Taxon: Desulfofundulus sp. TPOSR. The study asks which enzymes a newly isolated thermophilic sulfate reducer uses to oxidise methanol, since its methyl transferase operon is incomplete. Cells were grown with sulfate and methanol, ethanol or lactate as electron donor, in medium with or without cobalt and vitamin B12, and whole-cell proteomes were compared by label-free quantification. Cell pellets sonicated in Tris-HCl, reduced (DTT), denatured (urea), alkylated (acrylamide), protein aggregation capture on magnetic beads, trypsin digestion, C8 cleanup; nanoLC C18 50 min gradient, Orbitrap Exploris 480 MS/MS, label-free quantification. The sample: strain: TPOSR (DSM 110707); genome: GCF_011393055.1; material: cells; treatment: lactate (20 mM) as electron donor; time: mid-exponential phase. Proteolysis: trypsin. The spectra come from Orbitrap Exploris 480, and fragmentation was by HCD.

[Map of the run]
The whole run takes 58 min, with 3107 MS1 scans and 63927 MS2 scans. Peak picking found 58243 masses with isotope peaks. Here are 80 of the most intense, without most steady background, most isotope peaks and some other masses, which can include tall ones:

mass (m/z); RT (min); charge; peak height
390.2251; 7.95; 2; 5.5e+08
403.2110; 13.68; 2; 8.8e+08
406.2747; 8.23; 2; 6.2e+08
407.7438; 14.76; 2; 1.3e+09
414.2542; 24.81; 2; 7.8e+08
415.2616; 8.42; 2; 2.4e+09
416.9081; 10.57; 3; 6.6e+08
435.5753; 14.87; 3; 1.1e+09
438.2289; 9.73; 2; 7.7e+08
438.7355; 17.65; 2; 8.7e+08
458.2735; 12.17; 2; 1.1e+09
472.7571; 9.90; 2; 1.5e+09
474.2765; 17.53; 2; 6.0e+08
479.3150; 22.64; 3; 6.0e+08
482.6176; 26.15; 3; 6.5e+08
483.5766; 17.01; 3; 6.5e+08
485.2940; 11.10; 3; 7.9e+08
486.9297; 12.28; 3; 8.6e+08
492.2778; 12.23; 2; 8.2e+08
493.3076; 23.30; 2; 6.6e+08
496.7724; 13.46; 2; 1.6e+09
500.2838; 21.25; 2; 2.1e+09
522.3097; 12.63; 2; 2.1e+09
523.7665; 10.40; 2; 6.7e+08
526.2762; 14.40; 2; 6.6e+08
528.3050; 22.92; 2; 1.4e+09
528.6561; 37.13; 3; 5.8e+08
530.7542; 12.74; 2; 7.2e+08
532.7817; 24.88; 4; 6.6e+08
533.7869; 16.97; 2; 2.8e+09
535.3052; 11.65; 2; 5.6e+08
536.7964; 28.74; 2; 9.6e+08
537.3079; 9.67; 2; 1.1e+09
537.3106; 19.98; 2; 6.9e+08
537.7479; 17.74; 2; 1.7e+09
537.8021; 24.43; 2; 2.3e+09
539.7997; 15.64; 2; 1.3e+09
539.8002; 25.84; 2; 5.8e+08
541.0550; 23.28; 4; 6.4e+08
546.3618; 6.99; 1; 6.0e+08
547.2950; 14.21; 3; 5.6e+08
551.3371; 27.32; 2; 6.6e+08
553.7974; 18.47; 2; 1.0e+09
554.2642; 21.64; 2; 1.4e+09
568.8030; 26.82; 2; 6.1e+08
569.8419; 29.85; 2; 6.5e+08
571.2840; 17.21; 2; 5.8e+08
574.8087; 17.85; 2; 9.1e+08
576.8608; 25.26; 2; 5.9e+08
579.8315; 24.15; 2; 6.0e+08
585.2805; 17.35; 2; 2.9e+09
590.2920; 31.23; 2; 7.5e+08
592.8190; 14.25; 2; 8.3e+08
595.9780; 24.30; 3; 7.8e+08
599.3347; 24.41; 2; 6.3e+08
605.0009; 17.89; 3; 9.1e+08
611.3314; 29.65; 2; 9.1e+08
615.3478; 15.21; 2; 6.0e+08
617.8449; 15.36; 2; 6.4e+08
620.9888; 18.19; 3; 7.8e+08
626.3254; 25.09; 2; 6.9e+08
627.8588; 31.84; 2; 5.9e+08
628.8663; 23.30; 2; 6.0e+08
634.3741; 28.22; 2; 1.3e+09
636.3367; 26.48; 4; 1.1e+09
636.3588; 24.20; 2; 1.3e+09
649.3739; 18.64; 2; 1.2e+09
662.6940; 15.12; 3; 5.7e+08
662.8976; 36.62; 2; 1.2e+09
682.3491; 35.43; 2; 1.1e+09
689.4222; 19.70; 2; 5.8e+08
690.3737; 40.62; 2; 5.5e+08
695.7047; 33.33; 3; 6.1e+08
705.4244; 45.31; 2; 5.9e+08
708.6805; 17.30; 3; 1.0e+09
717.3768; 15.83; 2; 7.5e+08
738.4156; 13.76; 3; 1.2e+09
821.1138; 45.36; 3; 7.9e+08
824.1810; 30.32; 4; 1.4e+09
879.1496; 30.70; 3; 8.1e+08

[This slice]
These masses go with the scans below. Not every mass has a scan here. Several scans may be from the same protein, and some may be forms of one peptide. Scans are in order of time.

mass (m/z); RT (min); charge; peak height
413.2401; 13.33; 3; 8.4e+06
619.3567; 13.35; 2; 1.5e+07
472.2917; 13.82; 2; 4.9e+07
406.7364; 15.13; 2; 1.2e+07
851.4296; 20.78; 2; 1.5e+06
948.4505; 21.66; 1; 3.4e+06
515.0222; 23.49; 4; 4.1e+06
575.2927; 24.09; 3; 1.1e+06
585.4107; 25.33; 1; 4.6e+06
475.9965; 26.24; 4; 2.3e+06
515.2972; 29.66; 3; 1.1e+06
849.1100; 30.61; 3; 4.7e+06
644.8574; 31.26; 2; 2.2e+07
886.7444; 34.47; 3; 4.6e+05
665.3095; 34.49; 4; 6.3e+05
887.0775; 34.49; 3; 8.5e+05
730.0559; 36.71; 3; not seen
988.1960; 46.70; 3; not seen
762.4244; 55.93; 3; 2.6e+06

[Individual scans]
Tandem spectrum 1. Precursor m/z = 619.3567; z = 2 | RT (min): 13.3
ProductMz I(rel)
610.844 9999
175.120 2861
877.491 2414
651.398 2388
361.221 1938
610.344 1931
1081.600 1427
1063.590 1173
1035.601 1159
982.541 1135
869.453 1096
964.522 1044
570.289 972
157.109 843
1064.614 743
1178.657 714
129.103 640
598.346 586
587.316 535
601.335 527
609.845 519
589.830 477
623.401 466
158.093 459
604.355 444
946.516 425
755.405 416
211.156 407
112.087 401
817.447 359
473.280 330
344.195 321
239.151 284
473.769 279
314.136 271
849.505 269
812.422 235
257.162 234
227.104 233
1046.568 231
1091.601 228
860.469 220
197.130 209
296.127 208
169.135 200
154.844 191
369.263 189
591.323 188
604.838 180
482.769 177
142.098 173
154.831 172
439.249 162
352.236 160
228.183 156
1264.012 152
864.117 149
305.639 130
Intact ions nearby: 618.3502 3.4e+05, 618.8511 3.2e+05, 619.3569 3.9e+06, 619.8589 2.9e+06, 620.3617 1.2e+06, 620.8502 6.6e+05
Suggested sequence: unidentified

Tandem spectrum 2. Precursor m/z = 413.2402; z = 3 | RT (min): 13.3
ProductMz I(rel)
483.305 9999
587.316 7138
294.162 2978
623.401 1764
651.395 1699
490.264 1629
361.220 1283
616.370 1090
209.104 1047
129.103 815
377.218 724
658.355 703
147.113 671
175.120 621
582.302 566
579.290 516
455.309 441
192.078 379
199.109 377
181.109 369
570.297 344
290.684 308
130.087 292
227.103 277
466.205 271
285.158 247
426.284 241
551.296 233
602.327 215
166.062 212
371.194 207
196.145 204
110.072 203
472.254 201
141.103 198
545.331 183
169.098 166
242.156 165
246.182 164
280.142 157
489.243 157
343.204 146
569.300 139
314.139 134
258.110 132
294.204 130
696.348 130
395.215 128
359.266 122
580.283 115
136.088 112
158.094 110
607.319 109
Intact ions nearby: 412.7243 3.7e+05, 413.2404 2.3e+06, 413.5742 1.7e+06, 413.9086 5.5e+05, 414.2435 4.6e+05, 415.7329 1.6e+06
Suggested sequence: unidentified

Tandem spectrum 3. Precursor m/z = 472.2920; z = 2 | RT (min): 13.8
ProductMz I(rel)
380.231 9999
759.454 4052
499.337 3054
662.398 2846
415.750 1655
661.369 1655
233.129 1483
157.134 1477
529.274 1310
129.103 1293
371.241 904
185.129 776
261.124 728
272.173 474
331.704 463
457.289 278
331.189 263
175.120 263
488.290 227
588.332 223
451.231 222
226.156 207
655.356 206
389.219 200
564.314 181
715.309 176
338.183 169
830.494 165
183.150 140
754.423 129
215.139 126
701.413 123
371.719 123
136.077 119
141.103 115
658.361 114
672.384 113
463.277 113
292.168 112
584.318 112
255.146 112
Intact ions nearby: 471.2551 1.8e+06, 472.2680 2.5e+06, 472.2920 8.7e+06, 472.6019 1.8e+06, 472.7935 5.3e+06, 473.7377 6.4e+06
Suggested sequence: LAPYKVPR
Match probability: 99%
Protein: Long-chain acyl-CoA synthetase (SAMN02745219_00613, A0A1M6CA25, Desulfofundulus thermosubterraneus)
Fragment annotation:
175.120 → y1
272.173 → y2
371.241 → y3
499.337 → y4
662.398 → y5
331.704 → y5²⁺
759.454 → y6
380.231 → y6²⁺
830.494 → y7
415.750 → y7²⁺
185.129 → b2
255.146 → y2-NH3
371.719 → y6-NH3²⁺
157.134 → a2
233.129 → int PY-CO
261.124 → int PY
292.168 → int YK
389.219 → int PYK
488.290 → int PYKV
136.077 → imm Y
Further peaks fit a co-eluting peptide: VASRDPKPIFER (3+, m/z 472.27): y3 451.231, b5 529.274, y4 564.314, y5 661.369, b7 754.423

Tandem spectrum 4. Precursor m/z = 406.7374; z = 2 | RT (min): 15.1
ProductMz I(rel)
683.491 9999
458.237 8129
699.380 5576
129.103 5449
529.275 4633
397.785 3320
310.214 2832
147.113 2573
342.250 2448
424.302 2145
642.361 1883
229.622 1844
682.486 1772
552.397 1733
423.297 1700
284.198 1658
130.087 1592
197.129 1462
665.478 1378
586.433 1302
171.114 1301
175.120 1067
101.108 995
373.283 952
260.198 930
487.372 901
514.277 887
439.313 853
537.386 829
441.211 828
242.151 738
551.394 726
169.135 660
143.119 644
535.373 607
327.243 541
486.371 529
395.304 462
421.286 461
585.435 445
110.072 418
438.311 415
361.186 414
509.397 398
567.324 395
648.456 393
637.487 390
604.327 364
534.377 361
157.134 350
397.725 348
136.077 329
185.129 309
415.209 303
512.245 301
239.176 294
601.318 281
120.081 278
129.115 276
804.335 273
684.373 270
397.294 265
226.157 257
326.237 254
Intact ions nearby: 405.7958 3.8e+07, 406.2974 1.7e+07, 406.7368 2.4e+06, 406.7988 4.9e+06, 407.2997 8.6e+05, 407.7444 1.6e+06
Suggested sequence: LGLAPGER
Match probability: 99%
Protein: Long-chain acyl-CoA synthetase (SAMN02745219_00613, A0A1M6CA25, Desulfofundulus thermosubterraneus)
Fragment annotation:
175.120 → y1
361.186 → y3
458.237 → y4
229.622 → y4²⁺
529.275 → y5
642.361 → y6
699.380 → y7
171.114 → b2
284.198 → b3
441.211 → y4-NH3
512.245 → y5-NH3
143.119 → a2
242.151 → int GLA
129.115 → imm R
Further peaks fit a co-eluting peptide: KPVIILK (2+, m/z 405.80): y1 147.113, b2 226.157, y2 260.198, y3 373.283, b4 438.311, b5 551.394, y5 585.435, y6 682.486

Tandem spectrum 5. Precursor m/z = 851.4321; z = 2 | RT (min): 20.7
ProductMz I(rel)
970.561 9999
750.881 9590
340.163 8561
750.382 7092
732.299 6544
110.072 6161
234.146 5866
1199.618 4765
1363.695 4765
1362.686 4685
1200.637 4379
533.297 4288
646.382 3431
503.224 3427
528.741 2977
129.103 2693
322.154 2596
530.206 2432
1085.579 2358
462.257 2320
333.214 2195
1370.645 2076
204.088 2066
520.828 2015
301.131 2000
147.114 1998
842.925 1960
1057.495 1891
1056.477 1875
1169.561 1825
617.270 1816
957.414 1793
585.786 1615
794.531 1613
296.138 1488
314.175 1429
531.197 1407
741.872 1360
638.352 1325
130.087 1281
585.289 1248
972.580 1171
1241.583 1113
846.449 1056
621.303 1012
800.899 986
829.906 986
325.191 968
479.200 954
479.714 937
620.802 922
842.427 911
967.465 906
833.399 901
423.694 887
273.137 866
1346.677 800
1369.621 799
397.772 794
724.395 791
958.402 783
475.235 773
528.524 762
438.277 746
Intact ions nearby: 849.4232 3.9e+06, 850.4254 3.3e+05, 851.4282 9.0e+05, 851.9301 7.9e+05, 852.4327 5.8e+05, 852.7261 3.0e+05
Suggested sequence: TTHYNDPQVLAEVSK
Match probability: 99%
Protein: Pyridoxal 5'-phosphate synthase subunit PdxS (pdxS, A0A1M6LG50, Desulfofundulus thermosubterraneus)
Fragment annotation:
147.114 → y1
234.146 → y2
333.214 → y3
462.257 → y4
533.297 → y5
646.382 → y6
970.561 → y9
1085.579 → y10
1199.618 → y11
1362.686 → y12
750.382 → y13²⁺
800.899 → y14²⁺
340.163 → b3
503.224 → b4
617.270 → b5
732.299 → b6
957.414 → b8
479.200 → b8²⁺
1056.477 → b9
528.741 → b9²⁺
1169.561 → b10
585.289 → b10²⁺
620.802 → b11²⁺
1369.621 → b12
129.103 → y1-H2O
130.087 → y1-NH3
741.872 → y13-NH3²⁺
322.154 → b3-H2O
475.235 → a4
842.427 → precursor-H2O²⁺
842.925 → precursor-NH3²⁺
273.137 → int HY-CO
301.131 → int HY
638.352 → int PQVLAE
110.072 → imm H
585.786 → b10²⁺+i
621.303 → b11²⁺+i
750.881 → y13²⁺+i
1363.695 → y12+i

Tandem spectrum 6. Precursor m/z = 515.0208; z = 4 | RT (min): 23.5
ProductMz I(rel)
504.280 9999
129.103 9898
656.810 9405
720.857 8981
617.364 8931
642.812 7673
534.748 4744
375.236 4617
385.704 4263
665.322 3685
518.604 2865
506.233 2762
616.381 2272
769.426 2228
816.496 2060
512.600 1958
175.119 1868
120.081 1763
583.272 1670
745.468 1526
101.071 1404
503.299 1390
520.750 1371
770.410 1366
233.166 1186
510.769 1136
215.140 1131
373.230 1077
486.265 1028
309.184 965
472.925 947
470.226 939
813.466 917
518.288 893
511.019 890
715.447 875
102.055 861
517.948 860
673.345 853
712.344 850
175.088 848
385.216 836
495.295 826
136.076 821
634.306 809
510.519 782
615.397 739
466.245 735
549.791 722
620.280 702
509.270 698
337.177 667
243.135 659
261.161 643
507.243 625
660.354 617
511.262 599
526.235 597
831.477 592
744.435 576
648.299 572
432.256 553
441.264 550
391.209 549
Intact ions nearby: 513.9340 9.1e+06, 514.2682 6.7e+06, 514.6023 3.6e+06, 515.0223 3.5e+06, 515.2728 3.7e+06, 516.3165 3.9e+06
Suggested sequence: RAYDNYREPFKLESLR
Match probability: 99%
Protein: Citramalate synthase (SAMN02745219_01096, A0A1M6E4K7, Desulfofundulus thermosubterraneus)
Fragment annotation:
175.119 → y1
375.236 → y3
504.280 → y4
617.364 → y5
309.184 → y5²⁺
373.230 → y6²⁺
495.295 → y8²⁺
517.948 → y12³⁺
391.209 → b3
506.233 → b4
620.280 → b5
470.226 → b7²⁺
534.748 → b8²⁺
583.272 → b9²⁺
656.810 → b10²⁺
720.857 → b11²⁺
518.604 → b12³⁺
486.265 → y4-H2O
526.235 → b8-NH3²⁺
648.299 → b10-NH3²⁺
712.344 → b11-NH3²⁺
510.519 → precursor-H2O⁴⁺
510.769 → precursor-NH3⁴⁺
215.140 → int LE-CO
243.135 → int LE
102.055 → imm E
120.081 → imm F
136.076 → imm Y
511.019 → precursor-NH3⁴⁺+i

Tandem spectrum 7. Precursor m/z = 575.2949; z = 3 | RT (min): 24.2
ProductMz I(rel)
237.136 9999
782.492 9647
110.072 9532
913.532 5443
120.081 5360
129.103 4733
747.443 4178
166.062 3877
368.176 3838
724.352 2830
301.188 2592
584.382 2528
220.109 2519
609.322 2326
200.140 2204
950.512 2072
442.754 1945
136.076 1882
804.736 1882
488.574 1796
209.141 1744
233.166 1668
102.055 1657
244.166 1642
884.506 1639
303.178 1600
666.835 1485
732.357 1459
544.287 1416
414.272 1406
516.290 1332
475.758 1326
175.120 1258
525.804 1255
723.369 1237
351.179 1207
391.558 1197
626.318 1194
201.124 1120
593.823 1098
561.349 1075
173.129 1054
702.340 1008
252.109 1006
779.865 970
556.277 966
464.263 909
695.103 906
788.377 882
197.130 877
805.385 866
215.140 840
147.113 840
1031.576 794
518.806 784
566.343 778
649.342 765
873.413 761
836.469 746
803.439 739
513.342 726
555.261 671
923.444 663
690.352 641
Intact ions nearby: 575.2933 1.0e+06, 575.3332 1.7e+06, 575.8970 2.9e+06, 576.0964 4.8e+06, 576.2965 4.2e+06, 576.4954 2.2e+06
Suggested sequence: LFPDHEALVFHDQR
Match probability: 99%
Protein: Long-chain acyl-CoA synthetase (SAMN02745219_00613, A0A1M6CA25, Desulfofundulus thermosubterraneus)
Fragment annotation:
175.120 → y1
303.178 → y2
555.261 → y4
702.340 → y5
626.318 → y10²⁺
732.357 → y12²⁺
488.574 → y12³⁺
233.166 → a2
102.055 → imm E
110.072 → imm H
120.081 → imm F
Further peaks fit a co-eluting peptide: VHNLPERPKDIEDDGEFHYAVLGPK (5+, m/z 575.90): y1 147.113, b2 237.136, y2 244.166, y3 301.188, b3 351.179, y4 414.272, b4 464.263, y5 513.342, y6 584.382, y7 747.443, y8 884.506, y9 1031.576

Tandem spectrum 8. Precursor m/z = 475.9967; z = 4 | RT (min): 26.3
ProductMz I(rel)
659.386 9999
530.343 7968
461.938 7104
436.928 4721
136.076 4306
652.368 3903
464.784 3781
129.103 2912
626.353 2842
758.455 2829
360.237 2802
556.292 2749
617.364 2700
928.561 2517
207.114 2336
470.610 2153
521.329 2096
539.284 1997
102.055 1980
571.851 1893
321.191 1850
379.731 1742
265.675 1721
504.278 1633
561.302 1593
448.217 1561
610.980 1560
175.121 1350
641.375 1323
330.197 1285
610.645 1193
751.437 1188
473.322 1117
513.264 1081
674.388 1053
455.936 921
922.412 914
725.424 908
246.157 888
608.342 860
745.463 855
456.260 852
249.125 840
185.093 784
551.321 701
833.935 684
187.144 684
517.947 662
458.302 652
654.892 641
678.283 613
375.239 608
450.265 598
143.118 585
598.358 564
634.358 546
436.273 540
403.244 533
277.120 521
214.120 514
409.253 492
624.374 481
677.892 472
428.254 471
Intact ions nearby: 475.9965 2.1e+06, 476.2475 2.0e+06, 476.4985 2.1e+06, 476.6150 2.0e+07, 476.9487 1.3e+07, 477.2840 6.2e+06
Against scan 6, the neutral mass is about 156.10 Da lighter. Recurring here: that scan's y1, y3, y4, y5 and y12³⁺.
Suggested sequence: AYDNYREPFKLESLR
Match probability: 99%
Protein: Citramalate synthase (SAMN02745219_01096, A0A1M6E4K7, Desulfofundulus thermosubterraneus)
Fragment annotation:
175.121 → y1
375.239 → y3
504.278 → y4
617.364 → y5
745.463 → y6
517.947 → y12³⁺
833.935 → y13²⁺
556.292 → y13³⁺
610.645 → y14³⁺
207.114 → a2
102.055 → imm E
136.076 → imm Y
610.980 → y14³⁺+i

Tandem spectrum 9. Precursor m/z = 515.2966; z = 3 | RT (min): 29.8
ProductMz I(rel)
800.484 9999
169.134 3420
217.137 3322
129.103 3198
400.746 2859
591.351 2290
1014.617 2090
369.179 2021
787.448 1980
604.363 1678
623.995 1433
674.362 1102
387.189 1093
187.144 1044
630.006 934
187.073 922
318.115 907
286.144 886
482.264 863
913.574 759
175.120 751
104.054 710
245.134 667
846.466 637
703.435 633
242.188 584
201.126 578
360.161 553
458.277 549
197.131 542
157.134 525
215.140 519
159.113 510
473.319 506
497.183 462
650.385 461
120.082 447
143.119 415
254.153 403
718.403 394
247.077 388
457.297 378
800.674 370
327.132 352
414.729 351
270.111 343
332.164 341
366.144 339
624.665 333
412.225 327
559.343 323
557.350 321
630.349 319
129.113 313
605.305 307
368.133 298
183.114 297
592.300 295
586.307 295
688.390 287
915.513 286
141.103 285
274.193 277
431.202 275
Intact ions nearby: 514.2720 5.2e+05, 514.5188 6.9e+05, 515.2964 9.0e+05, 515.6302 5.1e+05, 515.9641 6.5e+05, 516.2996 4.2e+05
Suggested sequence: IMDAVTIPVMAKVR
Match probability: 99%
Protein: Pyridoxal 5'-phosphate synthase subunit PdxS (pdxS, A0A1M6LG50, Desulfofundulus thermosubterraneus)
Fragment annotation:
175.120 → y1
274.193 → y2
473.319 → y4
604.363 → y5
703.435 → y6
800.484 → y7
400.746 → y7²⁺
913.574 → y8
457.297 → y8²⁺
1014.617 → y9
557.350 → y10²⁺
650.385 → y12²⁺
245.134 → b2
360.161 → b3
431.202 → b4
217.137 → a2
332.164 → a3
169.134 → int PV-CO
183.114 → int VT-H2O
187.073 → int DA
187.144 → int TI-CO
197.131 → int PV
201.126 → int VT
215.140 → int TI
247.077 → int MD
286.144 → int DAV
318.115 → int MDA
387.189 → int DAVT
104.054 → imm M
129.113 → imm R

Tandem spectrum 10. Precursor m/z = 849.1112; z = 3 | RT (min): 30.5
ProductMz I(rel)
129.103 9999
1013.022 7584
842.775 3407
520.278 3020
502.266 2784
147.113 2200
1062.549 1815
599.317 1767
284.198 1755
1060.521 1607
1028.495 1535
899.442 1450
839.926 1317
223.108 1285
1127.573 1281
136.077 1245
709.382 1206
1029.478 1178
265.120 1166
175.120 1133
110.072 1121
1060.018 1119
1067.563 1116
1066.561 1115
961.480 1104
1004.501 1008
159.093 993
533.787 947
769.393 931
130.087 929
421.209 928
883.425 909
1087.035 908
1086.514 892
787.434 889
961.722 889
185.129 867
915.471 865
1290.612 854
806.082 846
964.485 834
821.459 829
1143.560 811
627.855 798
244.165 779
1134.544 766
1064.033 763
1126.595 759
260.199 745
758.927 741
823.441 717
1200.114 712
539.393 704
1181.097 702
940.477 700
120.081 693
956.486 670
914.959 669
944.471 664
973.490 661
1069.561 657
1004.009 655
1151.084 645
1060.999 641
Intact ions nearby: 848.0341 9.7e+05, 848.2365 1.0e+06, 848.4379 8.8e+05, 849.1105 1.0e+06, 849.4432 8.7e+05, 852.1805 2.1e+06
Suggested sequence: IALKLDKMGFHYVEGGWPGSNPK as its M+1 isotope
Match probability: 99%
Protein: Citramalate synthase (SAMN02745219_01096, A0A1M6E4K7, Desulfofundulus thermosubterraneus)
Fragment annotation:
147.113 → y1
244.165 → y2
502.266 → y5
599.317 → y6
899.442 → y9
1028.495 → y10
1290.612 → y12
1060.018 → y19²⁺
185.129 → b2
539.393 → b5
627.855 → b11²⁺
709.382 → b12²⁺
758.927 → b13²⁺
823.441 → b14²⁺
973.490 → b17²⁺
1151.084 → b21²⁺
129.103 → y1-H2O
130.087 → y1-NH3
964.485 → b17-H2O²⁺
1013.022 → b18-H2O²⁺
842.775 → precursor-H2O³⁺
110.072 → imm H
120.081 → imm F
136.077 → imm Y
159.093 → imm W
1060.521 → y19²⁺+i

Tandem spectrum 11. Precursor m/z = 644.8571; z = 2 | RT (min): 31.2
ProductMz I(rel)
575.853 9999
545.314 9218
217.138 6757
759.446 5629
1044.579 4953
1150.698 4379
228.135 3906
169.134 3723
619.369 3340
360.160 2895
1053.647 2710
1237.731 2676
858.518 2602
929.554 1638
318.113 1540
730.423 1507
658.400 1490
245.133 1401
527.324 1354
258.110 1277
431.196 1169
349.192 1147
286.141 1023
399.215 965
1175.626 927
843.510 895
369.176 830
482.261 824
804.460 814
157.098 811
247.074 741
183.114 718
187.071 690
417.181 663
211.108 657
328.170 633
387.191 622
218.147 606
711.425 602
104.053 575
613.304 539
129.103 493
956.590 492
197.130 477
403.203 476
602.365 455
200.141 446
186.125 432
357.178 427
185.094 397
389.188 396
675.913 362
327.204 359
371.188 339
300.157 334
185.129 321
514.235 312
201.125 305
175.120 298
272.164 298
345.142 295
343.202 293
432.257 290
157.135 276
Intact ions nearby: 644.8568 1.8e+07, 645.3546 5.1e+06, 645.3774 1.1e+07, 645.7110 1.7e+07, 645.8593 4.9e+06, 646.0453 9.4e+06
Relative to scan 9, the neutral mass is about 255.17 Da lighter. Shared peaks include that scan's b2, b3 and b4. Moved by the same mass: scan 9's y5 to 349.192 (y3 here), y7 to 545.314 (y5 here), y8 to 658.400 (y6 here), y9 to 759.446 (y7 here).
Suggested sequence: IMDAVTIPVMAK
Match probability: 99%
Protein: Pyridoxal 5'-phosphate synthase subunit PdxS (pdxS, A0A1M6LG50, Desulfofundulus thermosubterraneus)
Fragment annotation:
349.192 → y3
545.314 → y5
658.400 → y6
759.446 → y7
858.518 → y8
929.554 → y9
1044.579 → y10
1175.626 → y11
245.133 → b2
360.160 → b3
431.196 → b4
129.103 → y1-H2O
200.141 → y2-H2O
201.125 → y2-NH3
613.304 → b6-H2O
217.138 → a2
403.203 → a4
169.134 → int PV-CO
187.071 → int DA
197.130 → int PV
247.074 → int MD
272.164 → int AVT
286.141 → int DAV
318.113 → int MDA
328.170 → int PVM
387.191 → int DAVT
417.181 → int MDAV
104.053 → imm M
Further peaks fit a co-eluting peptide: LNVGEAISPPLIQAVKER (3+, m/z 645.38): y1 175.120, b2 228.135, b3 327.204, y3 432.257, y5 602.365, y6 730.423, y7 843.510, y8 956.590, y9 1053.647, y10 1150.698, y11 1237.731

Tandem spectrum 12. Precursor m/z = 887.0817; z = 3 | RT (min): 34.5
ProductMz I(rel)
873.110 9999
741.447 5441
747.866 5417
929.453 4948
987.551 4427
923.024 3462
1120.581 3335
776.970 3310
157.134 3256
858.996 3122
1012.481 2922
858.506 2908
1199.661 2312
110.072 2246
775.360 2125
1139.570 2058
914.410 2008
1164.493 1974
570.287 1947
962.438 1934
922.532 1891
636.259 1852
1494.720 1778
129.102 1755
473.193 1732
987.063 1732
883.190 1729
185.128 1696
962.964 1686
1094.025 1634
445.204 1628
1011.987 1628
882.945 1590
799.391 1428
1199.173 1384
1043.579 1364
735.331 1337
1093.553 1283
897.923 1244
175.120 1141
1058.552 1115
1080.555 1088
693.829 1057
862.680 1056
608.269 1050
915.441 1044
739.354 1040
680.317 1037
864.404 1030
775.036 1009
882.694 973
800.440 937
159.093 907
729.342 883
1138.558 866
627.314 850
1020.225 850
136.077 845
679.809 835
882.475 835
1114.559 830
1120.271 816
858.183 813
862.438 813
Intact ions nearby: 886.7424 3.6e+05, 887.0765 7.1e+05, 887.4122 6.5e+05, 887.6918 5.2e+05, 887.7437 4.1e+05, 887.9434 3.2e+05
Suggested sequence: MGFHYVEGGWPGSNPKDMAFFQR as its M+1 isotope
Match probability: 90%
Protein: Citramalate synthase (SAMN02745219_01096, A0A1M6E4K7, Desulfofundulus thermosubterraneus)
Fragment annotation:
175.120 → y1
799.391 → y6
914.410 → y7
1139.570 → y9
570.287 → y9²⁺
627.314 → y10²⁺
1494.720 → y13
747.866 → y13²⁺
897.923 → y16²⁺
962.438 → y17²⁺
1011.987 → y18²⁺
473.193 → b4
636.259 → b5
735.331 → b6
1164.493 → b10
739.354 → y13-NH3²⁺
445.204 → a4
608.269 → a5
110.072 → imm H
136.077 → imm Y
159.093 → imm W
1012.481 → y18²⁺+i

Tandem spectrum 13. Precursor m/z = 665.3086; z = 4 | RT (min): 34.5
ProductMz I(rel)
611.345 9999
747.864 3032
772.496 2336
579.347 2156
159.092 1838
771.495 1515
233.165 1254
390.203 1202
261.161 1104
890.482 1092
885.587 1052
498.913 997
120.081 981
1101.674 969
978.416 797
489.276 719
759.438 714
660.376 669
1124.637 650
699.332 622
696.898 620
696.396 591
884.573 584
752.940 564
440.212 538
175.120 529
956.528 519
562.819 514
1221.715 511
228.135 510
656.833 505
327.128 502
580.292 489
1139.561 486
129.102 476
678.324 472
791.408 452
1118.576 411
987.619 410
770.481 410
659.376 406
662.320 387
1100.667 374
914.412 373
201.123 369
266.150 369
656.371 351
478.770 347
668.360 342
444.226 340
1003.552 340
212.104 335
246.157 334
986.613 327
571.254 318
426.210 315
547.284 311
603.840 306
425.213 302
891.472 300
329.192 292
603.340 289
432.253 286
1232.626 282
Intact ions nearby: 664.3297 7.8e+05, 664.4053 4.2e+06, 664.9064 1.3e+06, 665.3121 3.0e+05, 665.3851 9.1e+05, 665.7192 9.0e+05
Suggested sequence: MGFHYVEGGWPGSNPKDMAFFQR
Match probability: 90%
Protein: Citramalate synthase (SAMN02745219_01096, A0A1M6E4K7, Desulfofundulus thermosubterraneus)
Fragment annotation:
175.120 → y1
668.360 → y5
914.412 → y7
1139.561 → y9
699.332 → y12²⁺
747.864 → y13²⁺
498.913 → y13³⁺
978.416 → b9
580.292 → y4-NH3
662.320 → y11-NH3²⁺
120.081 → imm F
159.092 → imm W

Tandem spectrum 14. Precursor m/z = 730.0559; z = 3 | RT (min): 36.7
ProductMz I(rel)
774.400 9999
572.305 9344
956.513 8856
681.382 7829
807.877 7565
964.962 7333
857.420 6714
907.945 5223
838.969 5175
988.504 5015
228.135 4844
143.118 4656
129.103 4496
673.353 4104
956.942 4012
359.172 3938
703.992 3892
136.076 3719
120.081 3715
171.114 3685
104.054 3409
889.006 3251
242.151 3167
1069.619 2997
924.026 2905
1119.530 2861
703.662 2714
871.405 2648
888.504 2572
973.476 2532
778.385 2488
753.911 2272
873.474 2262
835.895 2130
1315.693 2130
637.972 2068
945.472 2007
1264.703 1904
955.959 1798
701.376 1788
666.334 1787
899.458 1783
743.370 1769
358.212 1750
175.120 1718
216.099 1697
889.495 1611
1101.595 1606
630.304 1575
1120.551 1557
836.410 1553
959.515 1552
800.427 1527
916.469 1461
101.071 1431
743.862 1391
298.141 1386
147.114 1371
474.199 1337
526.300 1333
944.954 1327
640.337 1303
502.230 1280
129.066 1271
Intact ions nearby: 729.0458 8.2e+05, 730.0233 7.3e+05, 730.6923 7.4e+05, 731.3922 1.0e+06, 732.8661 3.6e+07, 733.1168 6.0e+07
Suggested sequence: GLAEMLKGGVIMDVTTPEQAK
Match probability: 99%
Protein: Pyridoxal 5'-phosphate synthase subunit PdxS (pdxS, A0A1M6LG50, Desulfofundulus thermosubterraneus)
Fragment annotation:
147.114 → y1
572.305 → y5
673.353 → y6
774.400 → y7
873.474 → y8
988.504 → y9
1119.530 → y10
666.334 → y12²⁺
171.114 → b2
242.151 → b3
502.230 → b5
800.427 → b8
956.513 → b10
1069.619 → b11
1315.693 → b13
129.103 → y1-H2O
526.300 → b11-H2O²⁺
143.118 → a2
101.071 → imm Q
104.054 → imm M

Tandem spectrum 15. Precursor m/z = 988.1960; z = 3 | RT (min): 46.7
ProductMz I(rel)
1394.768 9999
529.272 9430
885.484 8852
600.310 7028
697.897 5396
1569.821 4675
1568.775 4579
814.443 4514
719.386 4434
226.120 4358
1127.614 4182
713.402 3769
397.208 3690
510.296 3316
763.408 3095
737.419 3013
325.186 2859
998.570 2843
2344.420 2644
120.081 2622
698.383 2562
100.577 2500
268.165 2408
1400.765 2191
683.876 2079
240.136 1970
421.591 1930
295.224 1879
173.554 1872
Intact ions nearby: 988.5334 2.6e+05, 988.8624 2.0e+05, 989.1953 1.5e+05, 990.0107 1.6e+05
Suggested sequence: PQVLAEVSKDLGEAMPGLEIATIAPEQR
Match probability: 90%
Protein: Pyridoxal 5'-phosphate synthase subunit PdxS (pdxS, A0A1M6LG50, Desulfofundulus thermosubterraneus)
Fragment annotation:
529.272 → y4
600.310 → y5
713.402 → y6
814.443 → y7
885.484 → y8
998.570 → y9
1127.614 → y10
1394.768 → y13
697.897 → y13²⁺
763.408 → y14²⁺
226.120 → b2
325.186 → b3
737.419 → b7
683.876 → b13²⁺
719.386 → b14²⁺
1568.775 → b15
268.165 → int PGL
397.208 → int PGLE
510.296 → int PGLEI

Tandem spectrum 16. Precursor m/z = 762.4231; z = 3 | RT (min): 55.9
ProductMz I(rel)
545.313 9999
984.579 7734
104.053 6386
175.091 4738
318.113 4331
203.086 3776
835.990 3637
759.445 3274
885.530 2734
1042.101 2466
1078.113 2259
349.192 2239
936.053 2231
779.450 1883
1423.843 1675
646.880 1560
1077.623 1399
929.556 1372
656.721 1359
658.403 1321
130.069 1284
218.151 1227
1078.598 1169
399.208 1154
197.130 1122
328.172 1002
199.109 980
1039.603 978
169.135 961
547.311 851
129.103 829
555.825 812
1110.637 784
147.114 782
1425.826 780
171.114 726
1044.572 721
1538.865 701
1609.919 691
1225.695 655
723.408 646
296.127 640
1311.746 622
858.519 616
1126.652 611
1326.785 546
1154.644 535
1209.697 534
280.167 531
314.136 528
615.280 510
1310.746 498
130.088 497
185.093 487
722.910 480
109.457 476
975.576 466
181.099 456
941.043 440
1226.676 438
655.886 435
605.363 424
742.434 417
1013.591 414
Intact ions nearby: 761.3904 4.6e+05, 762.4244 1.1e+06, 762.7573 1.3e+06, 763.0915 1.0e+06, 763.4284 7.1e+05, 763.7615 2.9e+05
Compared with scan 11, this peptide measures about 996.55 Da heavier. Shared peaks include scan 11's y3, y5, y6, y7, y8, y9 and y10.
Suggested sequence: MADPTVILRIMDAVTIPVMAK
Match probability: 99%
Protein: Pyridoxal 5'-phosphate synthase subunit PdxS (pdxS, A0A1M6LG50, Desulfofundulus thermosubterraneus)
Fragment annotation:
147.114 → y1
218.151 → y2
349.192 → y3
545.313 → y5
658.403 → y6
759.445 → y7
858.519 → y8
929.556 → y9
1044.572 → y10
722.910 → y13²⁺
779.450 → y14²⁺
835.990 → y15²⁺
885.530 → y16²⁺
936.053 → y17²⁺
984.579 → y18²⁺
656.721 → y18³⁺
1042.101 → y19²⁺
1077.623 → y20²⁺
203.086 → b2
318.113 → b3
615.280 → b6
1110.637 → b10
555.825 → b10²⁺
129.103 → y1-H2O
130.088 → y1-NH3
742.434 → y7-NH3
975.576 → y18-H2O²⁺
547.311 → b10-NH3²⁺
175.091 → a2
169.135 → int PV-CO
171.114 → int AV
181.099 → int PT-H2O
197.130 → int PV
199.109 → int PT
296.127 → int DPT-H2O
314.136 → int DPT
328.172 → int PVM
399.208 → int PVMA
104.053 → imm M
723.408 → y13²⁺+i

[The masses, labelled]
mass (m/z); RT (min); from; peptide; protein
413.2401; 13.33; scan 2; no label; -
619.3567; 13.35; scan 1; no label; -
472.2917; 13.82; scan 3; LAPYKVPR; Long-chain acyl-CoA synthetase (A0A1M6CA25)
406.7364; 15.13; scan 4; LGLAPGER; Long-chain acyl-CoA synthetase (A0A1M6CA25)
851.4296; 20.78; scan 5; TTHYNDPQVLAEVSK; pdxS
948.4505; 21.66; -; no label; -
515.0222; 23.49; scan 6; RAYDNYREPFKLESLR; Citramalate synthase (A0A1M6E4K7)
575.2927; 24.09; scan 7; LFPDHEALVFHDQR; Long-chain acyl-CoA synthetase (A0A1M6CA25)
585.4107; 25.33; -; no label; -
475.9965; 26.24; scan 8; AYDNYREPFKLESLR; Citramalate synthase (A0A1M6E4K7)
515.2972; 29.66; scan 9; IMDAVTIPVMAKVR; pdxS
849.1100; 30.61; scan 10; IALKLDKMGFHYVEGGWPGSNPK as its M+1 isotope; Citramalate synthase (A0A1M6E4K7)
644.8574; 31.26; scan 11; IMDAVTIPVMAK; pdxS
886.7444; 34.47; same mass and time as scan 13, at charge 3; MGFHYVEGGWPGSNPKDMAFFQR; Citramalate synthase (A0A1M6E4K7)
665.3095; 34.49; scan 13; MGFHYVEGGWPGSNPKDMAFFQR; Citramalate synthase (A0A1M6E4K7)
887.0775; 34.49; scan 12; MGFHYVEGGWPGSNPKDMAFFQR as its M+1 isotope; Citramalate synthase (A0A1M6E4K7)
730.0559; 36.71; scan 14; GLAEMLKGGVIMDVTTPEQAK; pdxS
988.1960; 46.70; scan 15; PQVLAEVSKDLGEAMPGLEIATIAPEQR; pdxS
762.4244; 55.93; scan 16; MADPTVILRIMDAVTIPVMAK; pdxS

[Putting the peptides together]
- Scans 3, 4 and 7: 3 peptides of Long-chain acyl-CoA synthetase (SAMN02745219_00613, A0A1M6CA25, Desulfofundulus thermosubterraneus). These scans cover residues 13-26, 46-53 and 472-479 of its 514 residues.
- Scans 5, 9, 11, 14, 15 and 16: 6 peptides of Pyridoxal 5'-phosphate synthase subunit PdxS (pdxS, A0A1M6LG50, Desulfofundulus thermosubterraneus). These scans cover residues 12-32, 61-83 and 255-288 of its 294 residues.
- Scans 6, 8, 10, 12 and 13: 4 peptides of Citramalate synthase (SAMN02745219_01096, A0A1M6E4K7, Desulfofundulus thermosubterraneus). These scans cover residues 30-59 and 386-401 of its 522 residues.